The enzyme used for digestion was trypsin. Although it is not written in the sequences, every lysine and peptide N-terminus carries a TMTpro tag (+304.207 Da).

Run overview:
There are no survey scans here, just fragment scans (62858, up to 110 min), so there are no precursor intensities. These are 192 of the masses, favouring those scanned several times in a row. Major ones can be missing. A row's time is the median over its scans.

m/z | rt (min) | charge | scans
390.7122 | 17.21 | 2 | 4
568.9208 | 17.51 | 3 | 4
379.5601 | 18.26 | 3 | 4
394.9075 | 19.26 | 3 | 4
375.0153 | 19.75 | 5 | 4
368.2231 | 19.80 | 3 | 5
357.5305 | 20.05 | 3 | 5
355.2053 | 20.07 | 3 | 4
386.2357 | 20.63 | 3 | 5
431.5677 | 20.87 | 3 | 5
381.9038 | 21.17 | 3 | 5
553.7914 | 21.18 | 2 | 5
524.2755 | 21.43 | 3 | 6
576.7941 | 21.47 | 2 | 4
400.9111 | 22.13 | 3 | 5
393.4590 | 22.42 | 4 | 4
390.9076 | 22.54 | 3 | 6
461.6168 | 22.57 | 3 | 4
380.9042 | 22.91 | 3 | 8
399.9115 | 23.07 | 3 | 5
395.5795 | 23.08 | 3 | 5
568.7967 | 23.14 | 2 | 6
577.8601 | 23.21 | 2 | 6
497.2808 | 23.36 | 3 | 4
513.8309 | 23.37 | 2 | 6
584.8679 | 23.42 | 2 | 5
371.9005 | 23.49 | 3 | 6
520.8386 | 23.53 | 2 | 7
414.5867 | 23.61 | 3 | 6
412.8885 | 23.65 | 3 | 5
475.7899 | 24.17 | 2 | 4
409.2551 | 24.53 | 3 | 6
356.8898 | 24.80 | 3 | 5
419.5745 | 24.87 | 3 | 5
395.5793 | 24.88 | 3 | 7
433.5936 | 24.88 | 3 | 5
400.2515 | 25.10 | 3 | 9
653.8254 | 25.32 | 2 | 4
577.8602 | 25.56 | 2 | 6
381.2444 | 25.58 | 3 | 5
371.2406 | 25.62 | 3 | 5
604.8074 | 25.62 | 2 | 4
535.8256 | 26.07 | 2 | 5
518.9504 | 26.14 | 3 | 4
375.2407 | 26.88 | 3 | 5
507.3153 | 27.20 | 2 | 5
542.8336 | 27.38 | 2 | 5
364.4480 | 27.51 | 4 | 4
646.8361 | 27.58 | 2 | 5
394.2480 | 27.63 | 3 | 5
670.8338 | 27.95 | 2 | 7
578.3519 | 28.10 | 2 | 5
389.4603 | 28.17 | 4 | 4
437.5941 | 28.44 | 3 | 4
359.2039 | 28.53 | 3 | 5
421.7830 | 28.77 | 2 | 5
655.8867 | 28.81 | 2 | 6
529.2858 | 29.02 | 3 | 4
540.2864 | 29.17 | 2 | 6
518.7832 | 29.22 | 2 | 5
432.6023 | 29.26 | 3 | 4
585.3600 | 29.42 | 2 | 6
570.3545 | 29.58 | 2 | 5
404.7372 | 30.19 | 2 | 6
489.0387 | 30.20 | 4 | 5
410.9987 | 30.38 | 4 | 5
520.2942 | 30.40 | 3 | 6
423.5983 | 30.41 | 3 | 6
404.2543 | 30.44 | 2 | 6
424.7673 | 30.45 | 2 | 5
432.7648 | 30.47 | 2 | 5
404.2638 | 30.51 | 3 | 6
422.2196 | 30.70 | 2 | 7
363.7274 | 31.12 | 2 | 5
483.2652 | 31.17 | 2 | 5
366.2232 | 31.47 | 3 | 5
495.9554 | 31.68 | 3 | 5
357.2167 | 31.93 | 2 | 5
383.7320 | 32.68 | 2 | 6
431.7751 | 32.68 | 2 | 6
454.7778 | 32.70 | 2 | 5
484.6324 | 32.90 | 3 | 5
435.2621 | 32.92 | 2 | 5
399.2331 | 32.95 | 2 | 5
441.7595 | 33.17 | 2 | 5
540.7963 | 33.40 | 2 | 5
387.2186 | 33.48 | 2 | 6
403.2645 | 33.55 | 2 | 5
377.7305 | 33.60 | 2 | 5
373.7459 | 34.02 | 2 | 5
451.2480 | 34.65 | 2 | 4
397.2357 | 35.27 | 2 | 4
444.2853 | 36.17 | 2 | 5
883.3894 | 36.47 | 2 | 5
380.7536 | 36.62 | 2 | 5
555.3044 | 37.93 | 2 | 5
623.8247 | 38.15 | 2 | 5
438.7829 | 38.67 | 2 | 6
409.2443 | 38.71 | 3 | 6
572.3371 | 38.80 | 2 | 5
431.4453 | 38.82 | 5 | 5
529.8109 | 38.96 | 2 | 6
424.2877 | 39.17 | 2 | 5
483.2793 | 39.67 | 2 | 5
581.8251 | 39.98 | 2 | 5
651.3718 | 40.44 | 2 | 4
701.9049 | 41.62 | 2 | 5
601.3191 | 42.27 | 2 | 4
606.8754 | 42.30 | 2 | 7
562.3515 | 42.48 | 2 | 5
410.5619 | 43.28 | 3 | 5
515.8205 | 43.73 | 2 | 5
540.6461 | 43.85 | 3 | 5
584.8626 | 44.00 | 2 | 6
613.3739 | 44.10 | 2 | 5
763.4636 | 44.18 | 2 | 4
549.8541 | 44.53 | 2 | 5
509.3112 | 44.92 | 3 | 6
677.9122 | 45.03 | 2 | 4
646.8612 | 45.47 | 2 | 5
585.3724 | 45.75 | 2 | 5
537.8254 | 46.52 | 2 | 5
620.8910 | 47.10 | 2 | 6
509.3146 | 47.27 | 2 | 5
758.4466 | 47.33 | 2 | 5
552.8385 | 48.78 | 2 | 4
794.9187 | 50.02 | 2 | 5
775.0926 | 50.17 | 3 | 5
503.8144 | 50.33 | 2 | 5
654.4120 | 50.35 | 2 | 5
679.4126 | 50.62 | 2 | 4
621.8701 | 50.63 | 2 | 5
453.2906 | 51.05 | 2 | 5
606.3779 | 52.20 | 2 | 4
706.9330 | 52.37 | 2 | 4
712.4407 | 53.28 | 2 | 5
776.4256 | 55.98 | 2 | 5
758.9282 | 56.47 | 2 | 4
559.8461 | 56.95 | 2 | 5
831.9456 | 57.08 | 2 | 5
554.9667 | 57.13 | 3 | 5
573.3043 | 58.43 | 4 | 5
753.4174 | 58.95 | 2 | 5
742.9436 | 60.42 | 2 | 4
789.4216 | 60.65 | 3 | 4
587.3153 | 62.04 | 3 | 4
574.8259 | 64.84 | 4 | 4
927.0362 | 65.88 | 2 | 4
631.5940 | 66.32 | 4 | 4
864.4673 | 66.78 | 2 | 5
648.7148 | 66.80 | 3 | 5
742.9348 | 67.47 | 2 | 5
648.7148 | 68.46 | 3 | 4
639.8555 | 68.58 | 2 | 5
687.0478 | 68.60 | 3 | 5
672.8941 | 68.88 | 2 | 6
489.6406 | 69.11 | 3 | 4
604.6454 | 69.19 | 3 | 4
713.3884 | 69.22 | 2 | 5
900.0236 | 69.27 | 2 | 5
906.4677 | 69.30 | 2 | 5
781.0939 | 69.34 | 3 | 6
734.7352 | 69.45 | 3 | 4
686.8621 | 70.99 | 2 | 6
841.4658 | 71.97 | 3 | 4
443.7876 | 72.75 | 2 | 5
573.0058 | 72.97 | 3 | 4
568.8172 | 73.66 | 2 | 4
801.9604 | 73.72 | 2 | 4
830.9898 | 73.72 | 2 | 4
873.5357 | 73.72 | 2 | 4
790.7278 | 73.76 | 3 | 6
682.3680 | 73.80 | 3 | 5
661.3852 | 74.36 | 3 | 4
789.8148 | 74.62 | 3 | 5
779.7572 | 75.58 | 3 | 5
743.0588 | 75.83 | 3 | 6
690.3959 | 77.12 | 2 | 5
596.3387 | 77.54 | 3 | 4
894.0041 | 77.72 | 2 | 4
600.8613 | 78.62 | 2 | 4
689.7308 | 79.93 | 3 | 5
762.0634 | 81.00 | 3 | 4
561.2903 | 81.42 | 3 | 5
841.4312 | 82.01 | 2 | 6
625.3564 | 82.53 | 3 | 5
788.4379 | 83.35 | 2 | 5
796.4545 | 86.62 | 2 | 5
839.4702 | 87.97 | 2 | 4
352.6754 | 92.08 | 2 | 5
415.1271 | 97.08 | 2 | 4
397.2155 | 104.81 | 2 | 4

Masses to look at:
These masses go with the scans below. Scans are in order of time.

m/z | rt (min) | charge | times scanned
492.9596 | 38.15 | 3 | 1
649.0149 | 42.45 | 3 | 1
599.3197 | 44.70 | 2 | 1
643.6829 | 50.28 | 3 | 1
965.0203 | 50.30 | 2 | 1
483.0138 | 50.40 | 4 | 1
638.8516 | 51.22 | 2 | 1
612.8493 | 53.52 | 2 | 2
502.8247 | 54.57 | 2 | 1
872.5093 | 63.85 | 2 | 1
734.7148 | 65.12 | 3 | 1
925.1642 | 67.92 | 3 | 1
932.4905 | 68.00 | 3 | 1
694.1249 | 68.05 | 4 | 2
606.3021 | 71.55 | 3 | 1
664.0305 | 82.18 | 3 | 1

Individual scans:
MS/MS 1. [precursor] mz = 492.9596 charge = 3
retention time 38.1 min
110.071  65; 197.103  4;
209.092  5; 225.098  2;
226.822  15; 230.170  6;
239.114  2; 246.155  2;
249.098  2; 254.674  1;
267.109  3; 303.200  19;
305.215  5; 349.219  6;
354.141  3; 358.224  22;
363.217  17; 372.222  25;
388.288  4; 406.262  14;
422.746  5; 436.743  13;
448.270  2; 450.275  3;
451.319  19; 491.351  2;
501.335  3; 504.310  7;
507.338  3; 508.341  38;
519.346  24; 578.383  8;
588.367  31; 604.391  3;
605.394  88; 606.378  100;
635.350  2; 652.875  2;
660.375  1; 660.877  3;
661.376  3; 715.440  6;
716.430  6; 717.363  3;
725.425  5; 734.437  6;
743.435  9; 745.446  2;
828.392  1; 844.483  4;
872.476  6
Annotated peaks: 451.319 is y1, 508.341 is y2, 254.674 is y2 2+, 605.394 is y3, 303.200 is y3 2+, 734.437 is y4, 406.262 is b1, 519.346 is b2, 606.378 is b3, 743.435 is b4, 372.222 is b4 2+, 872.476 is b5, 436.743 is b5 2+, 716.430 is y4-H2O, 501.335 is b2-H2O, 588.367 is b3-H2O, 725.425 is b4-H2O, 363.217 is b4-H2O 2+, 491.351 is a2, 578.383 is a3, 715.440 is a4, 844.483 is a5, 197.103 is SH-CO internal, 225.098 is SH internal, 239.114 is HE-CO internal, 249.098 is HE-H2O internal, 267.109 is HE internal, 354.141 is SHE internal, 110.071 is imm. H, 305.215 is tag ion
Candidate: TLSHEPGK - very high, 99%

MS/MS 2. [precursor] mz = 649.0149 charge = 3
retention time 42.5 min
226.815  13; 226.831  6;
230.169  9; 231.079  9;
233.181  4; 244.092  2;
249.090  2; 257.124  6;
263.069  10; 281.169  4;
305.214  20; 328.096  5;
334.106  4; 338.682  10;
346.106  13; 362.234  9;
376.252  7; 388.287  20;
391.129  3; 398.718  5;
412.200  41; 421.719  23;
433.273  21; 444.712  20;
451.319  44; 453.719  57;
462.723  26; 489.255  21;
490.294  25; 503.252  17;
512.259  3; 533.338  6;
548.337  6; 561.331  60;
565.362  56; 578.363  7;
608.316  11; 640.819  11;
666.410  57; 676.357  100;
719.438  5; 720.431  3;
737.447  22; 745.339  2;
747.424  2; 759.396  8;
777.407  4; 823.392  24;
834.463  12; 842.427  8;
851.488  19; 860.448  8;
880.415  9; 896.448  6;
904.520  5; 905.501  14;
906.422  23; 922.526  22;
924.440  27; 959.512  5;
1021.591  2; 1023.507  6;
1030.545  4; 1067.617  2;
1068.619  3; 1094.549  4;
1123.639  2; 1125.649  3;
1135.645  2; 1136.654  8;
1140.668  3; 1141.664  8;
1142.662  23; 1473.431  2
Annotated peaks: 451.319 is y1, 565.362 is y2, 666.410 is y3, 737.447 is y4, 851.488 is y5, 922.526 is y6, 1021.591 is y7, 362.234 is b1, 433.273 is b2, 490.294 is b3, 561.331 is b4, 676.357 is b5, 823.392 is b6, 924.440 is b7, 1023.507 is b8, 1094.549 is b9, 548.337 is y2-NH3, 719.438 is y4-H2O, 834.463 is y5-NH3, 904.520 is y6-H2O, 905.501 is y6-NH3, 759.396 is b6-CH4SO, 860.448 is b7-CH4SO, 906.422 is b7-H2O, 959.512 is b8-CH4SO, 1030.545 is b9-CH4SO, 533.338 is a4, 896.448 is a7, 231.079 is M[Oxidation]T-H2O internal, 244.092 is GAD internal, 249.090 is M[Oxidation]T internal, 257.124 is ANA internal, 263.069 is DM[Oxidation] internal, 334.106 is ADM[Oxidation] internal, 391.129 is GADM[Oxidation] internal, 305.214 is tag ion
Candidate: GAGADM[Oxidation]TVANATNK - very high, 99%

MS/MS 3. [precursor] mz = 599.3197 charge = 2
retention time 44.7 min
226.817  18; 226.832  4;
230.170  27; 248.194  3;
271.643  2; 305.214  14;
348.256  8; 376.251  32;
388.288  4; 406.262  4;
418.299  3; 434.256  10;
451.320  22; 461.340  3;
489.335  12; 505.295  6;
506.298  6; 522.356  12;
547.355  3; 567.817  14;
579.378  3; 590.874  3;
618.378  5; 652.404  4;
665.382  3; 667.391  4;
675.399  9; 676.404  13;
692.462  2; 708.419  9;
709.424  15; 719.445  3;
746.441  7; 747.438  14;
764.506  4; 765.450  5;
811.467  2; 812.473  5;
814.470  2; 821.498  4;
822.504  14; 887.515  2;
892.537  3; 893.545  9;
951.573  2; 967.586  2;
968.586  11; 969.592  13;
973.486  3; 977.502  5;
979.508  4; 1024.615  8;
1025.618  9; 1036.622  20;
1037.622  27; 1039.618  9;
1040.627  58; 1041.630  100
Annotated peaks: nothing assigned
Candidate: unassigned

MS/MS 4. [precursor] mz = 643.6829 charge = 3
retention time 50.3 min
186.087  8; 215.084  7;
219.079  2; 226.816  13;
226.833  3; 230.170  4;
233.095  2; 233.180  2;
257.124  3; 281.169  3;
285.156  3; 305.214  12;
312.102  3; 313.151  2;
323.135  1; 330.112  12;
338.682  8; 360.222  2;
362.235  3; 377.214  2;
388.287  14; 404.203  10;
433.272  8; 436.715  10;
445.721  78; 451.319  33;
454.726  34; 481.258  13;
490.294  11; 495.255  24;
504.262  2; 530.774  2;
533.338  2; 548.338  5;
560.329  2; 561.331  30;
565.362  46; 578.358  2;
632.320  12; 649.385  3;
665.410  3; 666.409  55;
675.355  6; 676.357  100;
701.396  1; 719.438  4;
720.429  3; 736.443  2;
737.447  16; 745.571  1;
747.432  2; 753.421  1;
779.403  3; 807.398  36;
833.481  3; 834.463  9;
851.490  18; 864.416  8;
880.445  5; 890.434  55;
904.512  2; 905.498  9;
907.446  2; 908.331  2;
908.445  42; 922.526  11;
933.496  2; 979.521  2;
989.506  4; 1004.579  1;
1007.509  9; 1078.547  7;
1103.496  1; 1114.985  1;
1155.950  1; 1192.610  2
Compared with scan 2, the neutral mass is about 16.00 Da lighter. The peaks in common include scan 2's b4, b5, y1, y2, y3, y4, y5 and y6. Moved by the same mass: scan 2's b6 to 807.398, b7 to 908.445, b8 to 1007.509, b9 to 1078.547.
Annotated peaks: 451.319 is y1, 565.362 is y2, 666.409 is y3, 737.447 is y4, 851.490 is y5, 922.526 is y6, 362.235 is b1, 433.272 is b2, 490.294 is b3, 561.331 is b4, 676.357 is b5, 807.398 is b6, 908.445 is b7, 1007.509 is b8, 1078.547 is b9, 548.338 is y2-NH3, 649.385 is y3-NH3, 719.438 is y4-H2O, 360.222 is y4-H2O 2+, 833.481 is y5-H2O, 834.463 is y5-NH3, 904.512 is y6-H2O, 905.498 is y6-NH3, 890.434 is b7-H2O, 989.506 is b8-H2O, 533.338 is a4, 779.403 is a6, 880.445 is a7, 979.521 is a8, 186.087 is AN internal, 215.084 is MT-H2O internal, 233.095 is MT internal, 257.124 is ANA internal, 285.156 is VAN internal, 305.214 is tag ion
Candidate: GAGADMTVANATNK - very high, 99%

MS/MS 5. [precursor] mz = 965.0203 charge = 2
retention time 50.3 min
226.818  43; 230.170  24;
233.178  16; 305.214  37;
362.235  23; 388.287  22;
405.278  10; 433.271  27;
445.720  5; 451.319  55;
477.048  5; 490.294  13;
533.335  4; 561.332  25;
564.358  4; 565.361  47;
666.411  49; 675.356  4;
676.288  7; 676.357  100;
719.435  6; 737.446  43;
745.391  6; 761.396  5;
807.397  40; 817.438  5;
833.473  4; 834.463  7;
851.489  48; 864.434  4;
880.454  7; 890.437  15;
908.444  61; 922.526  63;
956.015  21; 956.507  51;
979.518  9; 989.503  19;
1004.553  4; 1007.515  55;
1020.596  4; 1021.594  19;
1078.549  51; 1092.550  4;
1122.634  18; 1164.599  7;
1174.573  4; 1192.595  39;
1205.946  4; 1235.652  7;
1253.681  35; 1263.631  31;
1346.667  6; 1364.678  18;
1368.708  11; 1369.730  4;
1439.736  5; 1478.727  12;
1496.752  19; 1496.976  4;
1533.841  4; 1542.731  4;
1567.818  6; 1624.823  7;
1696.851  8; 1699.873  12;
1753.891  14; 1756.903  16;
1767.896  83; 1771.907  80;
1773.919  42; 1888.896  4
Same neutral mass as scan 4, in a different charge state and at about the same time. Recurring here: that scan's b8, b9, y1, y2, y3, y4, y5 and y6.
Annotated peaks: 451.319 is y1, 565.361 is y2, 666.411 is y3, 737.446 is y4, 851.489 is y5, 922.526 is y6, 1021.594 is y7, 1122.634 is y8, 1253.681 is y9, 1368.708 is y10, 1439.736 is y11, 1567.818 is y13, 362.235 is b1, 433.271 is b2, 490.294 is b3, 561.332 is b4, 676.357 is b5, 807.397 is b6, 908.444 is b7, 1007.515 is b8, 1078.549 is b9, 1192.595 is b10, 1263.631 is b11, 1364.678 is b12, 1478.727 is b13, 719.435 is y4-H2O, 833.473 is y5-H2O, 834.463 is y5-NH3, 890.437 is b7-H2O, 989.503 is b8-H2O, 1174.573 is b10-H2O, 1346.667 is b12-H2O, 405.278 is a2, 533.335 is a4, 880.454 is a7, 979.518 is a8, 1164.599 is a10, 956.015 is p-H2O 2+, 956.507 is p-NH3 2+, 305.214 is tag ion
Candidate: GAGADMTVANATNK - very high, 99%

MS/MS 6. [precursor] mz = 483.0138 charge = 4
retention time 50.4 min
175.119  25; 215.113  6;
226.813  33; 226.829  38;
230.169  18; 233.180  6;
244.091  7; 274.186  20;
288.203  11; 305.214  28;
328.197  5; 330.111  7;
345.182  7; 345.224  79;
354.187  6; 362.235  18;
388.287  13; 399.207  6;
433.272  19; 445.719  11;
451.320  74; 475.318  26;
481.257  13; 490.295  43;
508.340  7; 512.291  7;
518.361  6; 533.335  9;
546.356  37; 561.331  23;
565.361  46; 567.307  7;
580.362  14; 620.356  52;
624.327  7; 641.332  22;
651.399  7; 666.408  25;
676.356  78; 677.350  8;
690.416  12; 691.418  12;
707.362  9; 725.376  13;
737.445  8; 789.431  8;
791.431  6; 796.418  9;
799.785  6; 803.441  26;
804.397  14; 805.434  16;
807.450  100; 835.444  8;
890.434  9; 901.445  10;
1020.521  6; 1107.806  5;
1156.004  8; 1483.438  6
Same neutral mass as scan 5, in a different charge state and at about the same time. The peaks in common include that scan's b2, b3, b4, b5, y1, y2, y3 and y4.
Annotated peaks: 451.320 is y1, 565.361 is y2, 666.408 is y3, 737.445 is y4, 362.235 is b1, 433.272 is b2, 490.295 is b3, 561.331 is b4, 676.356 is b5, 890.434 is b7-H2O, 533.335 is a4, 244.091 is GAD internal, 305.214 is tag ion
Candidate: GAGADMTVANATNK - very high, 99%

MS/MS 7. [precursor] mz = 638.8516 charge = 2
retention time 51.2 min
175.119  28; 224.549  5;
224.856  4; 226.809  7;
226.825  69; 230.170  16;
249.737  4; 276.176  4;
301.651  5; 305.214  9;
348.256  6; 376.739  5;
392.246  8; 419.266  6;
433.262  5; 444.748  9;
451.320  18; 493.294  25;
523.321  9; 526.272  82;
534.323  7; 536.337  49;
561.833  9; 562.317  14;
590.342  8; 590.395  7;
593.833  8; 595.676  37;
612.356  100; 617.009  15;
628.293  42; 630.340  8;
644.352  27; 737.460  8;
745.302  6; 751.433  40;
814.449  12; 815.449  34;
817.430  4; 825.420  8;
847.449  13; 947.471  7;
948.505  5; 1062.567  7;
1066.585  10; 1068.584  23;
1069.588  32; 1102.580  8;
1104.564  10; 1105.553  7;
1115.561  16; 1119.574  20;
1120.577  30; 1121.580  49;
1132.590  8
Annotated peaks: 175.119 is y1, 526.272 is y4, 825.420 is y7, 523.321 is b2, 751.433 is b4, 444.748 is b5 2+, 1102.580 is b7, 630.340 is p-NH3 2+, 305.214 is tag ion
Candidate: FAIDHVDR - high, 90%

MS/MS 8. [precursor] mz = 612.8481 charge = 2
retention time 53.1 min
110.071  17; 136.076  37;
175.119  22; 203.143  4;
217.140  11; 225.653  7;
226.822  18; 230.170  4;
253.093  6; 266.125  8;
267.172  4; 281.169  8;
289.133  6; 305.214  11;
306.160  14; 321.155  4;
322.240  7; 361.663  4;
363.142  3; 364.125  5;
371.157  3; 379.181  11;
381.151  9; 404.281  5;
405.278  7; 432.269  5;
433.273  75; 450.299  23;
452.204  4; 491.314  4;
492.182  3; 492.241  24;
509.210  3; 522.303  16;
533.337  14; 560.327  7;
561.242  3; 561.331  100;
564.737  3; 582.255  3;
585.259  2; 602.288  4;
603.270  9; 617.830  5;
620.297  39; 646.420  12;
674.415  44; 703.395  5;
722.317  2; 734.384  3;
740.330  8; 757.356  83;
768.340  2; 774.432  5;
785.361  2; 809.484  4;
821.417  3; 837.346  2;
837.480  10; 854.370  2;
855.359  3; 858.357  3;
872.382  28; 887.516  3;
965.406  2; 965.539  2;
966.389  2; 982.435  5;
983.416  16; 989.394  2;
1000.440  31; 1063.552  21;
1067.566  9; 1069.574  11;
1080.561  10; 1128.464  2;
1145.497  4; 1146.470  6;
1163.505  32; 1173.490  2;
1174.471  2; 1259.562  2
Annotated peaks: 175.119 is y1, 522.303 is y4, 734.384 is y6, 821.417 is y7, 404.281 is b1, 491.314 is b2, 703.395 is b4, 774.432 is b5, 887.516 is b6, 321.155 is y2-NH3, 136.076 is imm. Y, 305.214 is tag ion
Candidate: VSPDAIYR - very high, 99%
Likely co-fragmented peptide: QQLYQDHQWMR (3+), giving 306.160 is y2, 492.241 is y3, 561.331 is b2, 620.297 is y4, 674.415 is b3, 757.356 is y5, 837.480 is b4, 872.382 is y6, 965.539 is b5, 1000.440 is y7, 1080.561 is b6, 1163.505 is y8

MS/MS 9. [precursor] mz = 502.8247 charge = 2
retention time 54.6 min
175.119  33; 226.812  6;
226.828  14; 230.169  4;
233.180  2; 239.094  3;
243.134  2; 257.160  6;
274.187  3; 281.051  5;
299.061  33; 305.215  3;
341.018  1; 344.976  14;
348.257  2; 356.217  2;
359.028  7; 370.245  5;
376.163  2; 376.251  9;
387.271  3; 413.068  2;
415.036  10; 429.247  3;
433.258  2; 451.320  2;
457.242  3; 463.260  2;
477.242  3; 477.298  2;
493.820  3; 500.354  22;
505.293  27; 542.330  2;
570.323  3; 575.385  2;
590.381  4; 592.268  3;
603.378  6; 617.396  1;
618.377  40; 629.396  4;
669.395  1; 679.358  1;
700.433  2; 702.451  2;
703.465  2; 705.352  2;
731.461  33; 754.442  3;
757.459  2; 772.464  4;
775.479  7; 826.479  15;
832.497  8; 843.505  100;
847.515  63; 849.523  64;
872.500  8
Annotated peaks: nothing assigned
Candidate: unknown

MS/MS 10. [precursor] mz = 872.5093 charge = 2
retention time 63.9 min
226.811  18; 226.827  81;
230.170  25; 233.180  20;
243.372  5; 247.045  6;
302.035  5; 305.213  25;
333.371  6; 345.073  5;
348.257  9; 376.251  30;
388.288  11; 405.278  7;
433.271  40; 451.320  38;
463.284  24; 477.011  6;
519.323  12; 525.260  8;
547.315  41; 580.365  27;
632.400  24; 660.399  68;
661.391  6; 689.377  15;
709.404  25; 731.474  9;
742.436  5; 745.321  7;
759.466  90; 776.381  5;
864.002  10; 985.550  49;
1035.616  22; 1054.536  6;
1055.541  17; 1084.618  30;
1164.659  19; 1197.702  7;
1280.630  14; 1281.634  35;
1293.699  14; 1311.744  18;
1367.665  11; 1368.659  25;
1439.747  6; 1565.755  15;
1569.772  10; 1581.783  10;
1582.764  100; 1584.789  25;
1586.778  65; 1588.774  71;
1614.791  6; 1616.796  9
Annotated peaks: 451.320 is y1, 580.365 is y2, 709.404 is y3, 985.550 is y5, 1084.618 is y6, 1197.702 is y7, 1311.744 is y8, 433.271 is b1, 547.315 is b2, 660.399 is b3, 759.466 is b4, 1035.616 is b6, 1164.659 is b7, 1293.699 is b8, 742.436 is b4-NH3, 405.278 is a1, 519.323 is a2, 632.400 is a3, 731.474 is a4, 864.002 is p-NH3 2+, 305.213 is tag ion
Candidate: QNIVLYEEK - very high, 99%
Likely co-fragmented peptide: ASPEYQSMSALVR (2+), giving 463.284 is b2, 689.377 is b4, 1054.536 is y9, 1280.630 is y11, 1367.665 is y12

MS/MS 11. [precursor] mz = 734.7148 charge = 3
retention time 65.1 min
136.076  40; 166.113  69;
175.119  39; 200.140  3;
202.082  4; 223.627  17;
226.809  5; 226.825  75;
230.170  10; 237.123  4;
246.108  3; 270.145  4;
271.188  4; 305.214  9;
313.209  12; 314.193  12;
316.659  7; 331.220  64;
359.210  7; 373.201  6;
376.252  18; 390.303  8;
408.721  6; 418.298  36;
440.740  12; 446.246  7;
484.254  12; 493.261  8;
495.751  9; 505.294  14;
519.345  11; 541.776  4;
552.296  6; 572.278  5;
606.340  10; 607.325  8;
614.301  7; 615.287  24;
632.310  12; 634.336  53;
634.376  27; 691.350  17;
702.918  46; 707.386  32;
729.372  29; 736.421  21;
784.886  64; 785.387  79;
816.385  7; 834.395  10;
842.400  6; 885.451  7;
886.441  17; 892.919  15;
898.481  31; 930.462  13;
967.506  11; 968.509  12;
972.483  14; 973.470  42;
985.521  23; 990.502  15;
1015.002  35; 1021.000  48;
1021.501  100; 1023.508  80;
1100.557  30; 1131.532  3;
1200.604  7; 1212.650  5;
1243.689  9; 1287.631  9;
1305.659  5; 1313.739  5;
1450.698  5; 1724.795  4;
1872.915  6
Annotated peaks: 175.119 is y1, 331.220 is y2, 166.113 is y2 2+, 446.246 is y3, 223.627 is y3 2+, 632.310 is y5, 316.659 is y5 2+, 373.201 is y6 2+, 408.721 is y7 2+, 990.502 is y9, 495.751 is y9 2+, 552.296 is y10 2+, 784.886 is y14 2+, 842.400 is y15 2+, 892.919 is y16 2+, 418.298 is b1, 519.345 is b2, 634.376 is b3, 898.481 is b5, 985.521 is b6, 1212.650 is b8, 313.209 is y2-H2O, 314.193 is y2-NH3, 614.301 is y5-H2O, 615.287 is y5-NH3, 885.451 is y8-H2O, 886.441 is y8-NH3, 972.483 is y9-H2O, 973.470 is y9-NH3, 1200.604 is y11-NH3, 1287.631 is y12-NH3, 1450.698 is y13-NH3, 967.506 is b6-H2O, 390.303 is a1, 202.082 is SN internal, 246.108 is SSA internal, 136.076 is imm. Y, 305.214 is tag ion, 785.387 is y14 2+ M+1, 968.509 is b6-H2O M+1
Candidate: ITDTYSNISSAIGEDRR - very high, 99%

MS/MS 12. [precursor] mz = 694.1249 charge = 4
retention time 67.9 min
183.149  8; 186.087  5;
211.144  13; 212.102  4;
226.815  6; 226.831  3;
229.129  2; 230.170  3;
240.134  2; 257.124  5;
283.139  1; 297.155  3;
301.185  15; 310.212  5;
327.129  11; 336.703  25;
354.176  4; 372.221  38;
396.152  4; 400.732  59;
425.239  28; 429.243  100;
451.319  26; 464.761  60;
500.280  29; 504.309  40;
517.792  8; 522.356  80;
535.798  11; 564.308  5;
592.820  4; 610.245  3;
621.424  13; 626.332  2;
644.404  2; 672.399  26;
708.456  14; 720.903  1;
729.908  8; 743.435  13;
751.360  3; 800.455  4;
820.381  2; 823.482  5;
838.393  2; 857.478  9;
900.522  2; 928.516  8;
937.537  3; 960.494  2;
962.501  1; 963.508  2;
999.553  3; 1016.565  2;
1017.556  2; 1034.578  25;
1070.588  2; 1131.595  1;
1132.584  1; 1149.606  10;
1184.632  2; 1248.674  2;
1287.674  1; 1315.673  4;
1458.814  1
Annotated peaks: 451.319 is y1, 522.356 is y2, 621.424 is y3, 708.456 is y4, 823.482 is y5, 1034.578 is y7, 517.792 is y7 2+, 1149.606 is y8, 1248.674 is y9, 1458.814 is y11, 729.908 is y11 2+, 504.309 is b3, 672.399 is b5, 743.435 is b6, 800.455 is b7, 857.478 is b8, 928.516 is b9, 999.553 is b10, 1070.588 is b11, 1184.632 is b13, 1315.673 is b14, 1016.565 is y7-H2O, 1017.556 is y7-NH3, 1131.595 is y8-H2O, 1132.584 is y8-NH3, 720.903 is y11-H2O 2+, 644.404 is a5, 900.522 is a9, 1287.674 is a14, 186.087 is AGG internal, 240.134 is AAP internal, 257.124 is AAGG internal, 297.155 is PAAG internal, 310.212 is PLV internal, 327.129 is DPN internal, 354.176 is PAAGG internal, 425.239 is PLVD internal
Candidate: GAAPAAGGAAAGGMPLVDPNDSVAK - very high, 99%

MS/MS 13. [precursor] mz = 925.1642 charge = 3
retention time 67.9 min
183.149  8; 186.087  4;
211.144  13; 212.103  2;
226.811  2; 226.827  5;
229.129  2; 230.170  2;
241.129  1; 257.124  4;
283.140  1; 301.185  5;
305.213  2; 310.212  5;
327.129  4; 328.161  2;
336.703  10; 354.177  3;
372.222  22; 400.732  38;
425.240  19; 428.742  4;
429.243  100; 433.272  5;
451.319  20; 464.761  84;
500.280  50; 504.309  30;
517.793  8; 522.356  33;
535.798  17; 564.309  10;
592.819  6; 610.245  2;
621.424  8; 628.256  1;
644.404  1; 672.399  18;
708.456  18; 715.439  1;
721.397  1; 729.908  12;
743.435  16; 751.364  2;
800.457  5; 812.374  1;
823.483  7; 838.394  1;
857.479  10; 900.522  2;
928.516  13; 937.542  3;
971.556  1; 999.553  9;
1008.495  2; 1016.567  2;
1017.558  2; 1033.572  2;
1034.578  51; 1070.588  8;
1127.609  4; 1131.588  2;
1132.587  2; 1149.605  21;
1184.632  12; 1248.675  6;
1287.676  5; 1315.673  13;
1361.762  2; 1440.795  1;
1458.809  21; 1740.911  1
Same neutral mass as scan 12, in a different charge state and at about the same time. The peaks in common include scan 12's y4, y5, y7, y7 2+, y8, y9, y11 and y11 2+.
Annotated peaks: 451.319 is y1, 522.356 is y2, 621.424 is y3, 708.456 is y4, 823.483 is y5, 1034.578 is y7, 517.793 is y7 2+, 1149.605 is y8, 1248.675 is y9, 1361.762 is y10, 1458.809 is y11, 729.908 is y11 2+, 433.272 is b2, 504.309 is b3, 672.399 is b5, 743.435 is b6, 800.457 is b7, 857.479 is b8, 928.516 is b9, 999.553 is b10, 1070.588 is b11, 1127.609 is b12, 1184.632 is b13, 1315.673 is b14, 1016.567 is y7-H2O, 1017.558 is y7-NH3, 1131.588 is y8-H2O, 1132.587 is y8-NH3, 1440.795 is y11-H2O, 721.397 is y11-NH3 2+, 644.404 is a5, 715.439 is a6, 900.522 is a9, 971.556 is a10, 1287.676 is a14, 183.149 is PL-CO internal, 186.087 is AGG internal, 211.144 is PL internal, 212.103 is PN internal, 257.124 is AAGG internal, 310.212 is PLV internal, 327.129 is DPN internal, 354.177 is PAAGG internal, 425.240 is PLVD internal, 305.213 is tag ion
Candidate: GAAPAAGGAAAGGMPLVDPNDSVAK - very high, 99%

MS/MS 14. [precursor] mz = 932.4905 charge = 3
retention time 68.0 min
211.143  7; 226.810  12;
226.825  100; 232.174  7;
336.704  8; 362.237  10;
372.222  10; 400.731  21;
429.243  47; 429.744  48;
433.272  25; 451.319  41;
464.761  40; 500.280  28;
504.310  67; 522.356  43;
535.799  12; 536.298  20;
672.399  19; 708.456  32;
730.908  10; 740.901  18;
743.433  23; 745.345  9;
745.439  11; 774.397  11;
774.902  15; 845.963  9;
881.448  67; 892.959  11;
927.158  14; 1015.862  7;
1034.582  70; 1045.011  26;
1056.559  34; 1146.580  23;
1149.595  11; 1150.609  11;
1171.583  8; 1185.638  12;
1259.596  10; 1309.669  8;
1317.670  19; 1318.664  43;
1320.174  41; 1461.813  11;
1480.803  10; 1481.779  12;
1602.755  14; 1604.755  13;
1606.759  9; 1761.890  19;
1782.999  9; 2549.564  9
Annotated peaks: 451.319 is y1, 522.356 is y2, 708.456 is y4, 1034.582 is y7, 1171.583 is y8, 1480.803 is y11, 740.901 is y11 2+, 1146.580 is y22 2+, 362.237 is b1, 433.272 is b2, 504.310 is b3, 672.399 is b5, 743.433 is b6, 1761.890 is b18
Candidate: GAAPAAGGAAAGGMPLVDPNDSVAK with a sodium ion in place of a proton (+21.982 Da); the site is not settled - low, 40%

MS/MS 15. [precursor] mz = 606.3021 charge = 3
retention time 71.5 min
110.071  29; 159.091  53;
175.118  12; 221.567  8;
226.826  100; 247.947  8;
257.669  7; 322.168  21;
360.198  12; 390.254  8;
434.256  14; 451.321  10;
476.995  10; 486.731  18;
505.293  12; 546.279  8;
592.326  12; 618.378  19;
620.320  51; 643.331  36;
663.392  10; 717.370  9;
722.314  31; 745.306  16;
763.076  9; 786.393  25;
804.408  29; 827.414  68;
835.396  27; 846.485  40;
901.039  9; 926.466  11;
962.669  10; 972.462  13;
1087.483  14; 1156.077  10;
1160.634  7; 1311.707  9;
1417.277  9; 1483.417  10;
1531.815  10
Annotated peaks: 175.118 is y1, 360.198 is y4, 546.279 is y5, 643.331 is y6, 322.168 is y6 2+, 827.414 is y8, 434.256 is b1, 620.320 is b3, 717.370 is b4, 804.408 is b5, 786.393 is b5-H2O, 592.326 is a3, 159.091 is imm. W
Candidate: EGEPSWPSPWGAGR - very high, 99%

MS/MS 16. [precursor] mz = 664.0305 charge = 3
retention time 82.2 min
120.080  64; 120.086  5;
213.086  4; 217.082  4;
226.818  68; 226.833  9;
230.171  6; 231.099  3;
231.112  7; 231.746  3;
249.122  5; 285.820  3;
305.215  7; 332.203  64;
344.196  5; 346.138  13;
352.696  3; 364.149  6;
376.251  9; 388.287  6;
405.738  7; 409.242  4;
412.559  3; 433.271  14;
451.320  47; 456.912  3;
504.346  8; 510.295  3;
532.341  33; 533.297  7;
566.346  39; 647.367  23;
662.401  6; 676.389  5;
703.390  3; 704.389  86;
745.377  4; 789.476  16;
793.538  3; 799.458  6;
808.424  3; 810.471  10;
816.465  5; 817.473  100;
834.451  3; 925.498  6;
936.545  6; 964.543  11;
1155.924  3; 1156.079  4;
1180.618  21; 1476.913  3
Annotated peaks: 451.320 is y1, 566.346 is y2, 332.203 is y3 2+, 810.471 is y4, 405.738 is y4 2+, 925.498 is y5, 376.251 is b1, 433.271 is b2, 532.341 is b3, 647.367 is b4, 704.389 is b5, 817.473 is b6, 964.543 is b7, 1180.618 is b9, 799.458 is b6-H2O, 504.346 is a3, 676.389 is a5, 789.476 is a6, 936.545 is a7, 213.086 is PD internal, 217.082 is TD internal, 231.112 is FT-H2O internal, 249.122 is FT internal, 346.138 is FTD-H2O internal, 364.149 is FTD internal, 120.080 is imm. F, 305.215 is tag ion
Candidate: AGVDGLFTDFPDK - very high, 99%

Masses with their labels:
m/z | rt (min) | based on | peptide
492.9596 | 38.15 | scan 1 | TLSHEPGK
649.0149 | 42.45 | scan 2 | GAGADM[Oxidation]TVANATNK
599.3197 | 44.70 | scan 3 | no label
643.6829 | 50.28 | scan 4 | GAGADMTVANATNK
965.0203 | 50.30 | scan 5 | GAGADMTVANATNK
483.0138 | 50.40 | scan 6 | GAGADMTVANATNK
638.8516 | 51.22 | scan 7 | FAIDHVDR
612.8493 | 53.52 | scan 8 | VSPDAIYR
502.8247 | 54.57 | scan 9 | no label
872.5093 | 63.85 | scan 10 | QNIVLYEEK
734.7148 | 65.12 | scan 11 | ITDTYSNISSAIGEDRR
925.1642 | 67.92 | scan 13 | GAAPAAGGAAAGGMPLVDPNDSVAK
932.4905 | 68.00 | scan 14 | GAAPAAGGAAAGGMPLVDPNDSVAK + a sodium ion in place of a proton (+21.982 Da) (site open) (only a guess)
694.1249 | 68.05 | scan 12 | GAAPAAGGAAAGGMPLVDPNDSVAK
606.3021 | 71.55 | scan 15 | EGEPSWPSPWGAGR
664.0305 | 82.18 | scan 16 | AGVDGLFTDFPDK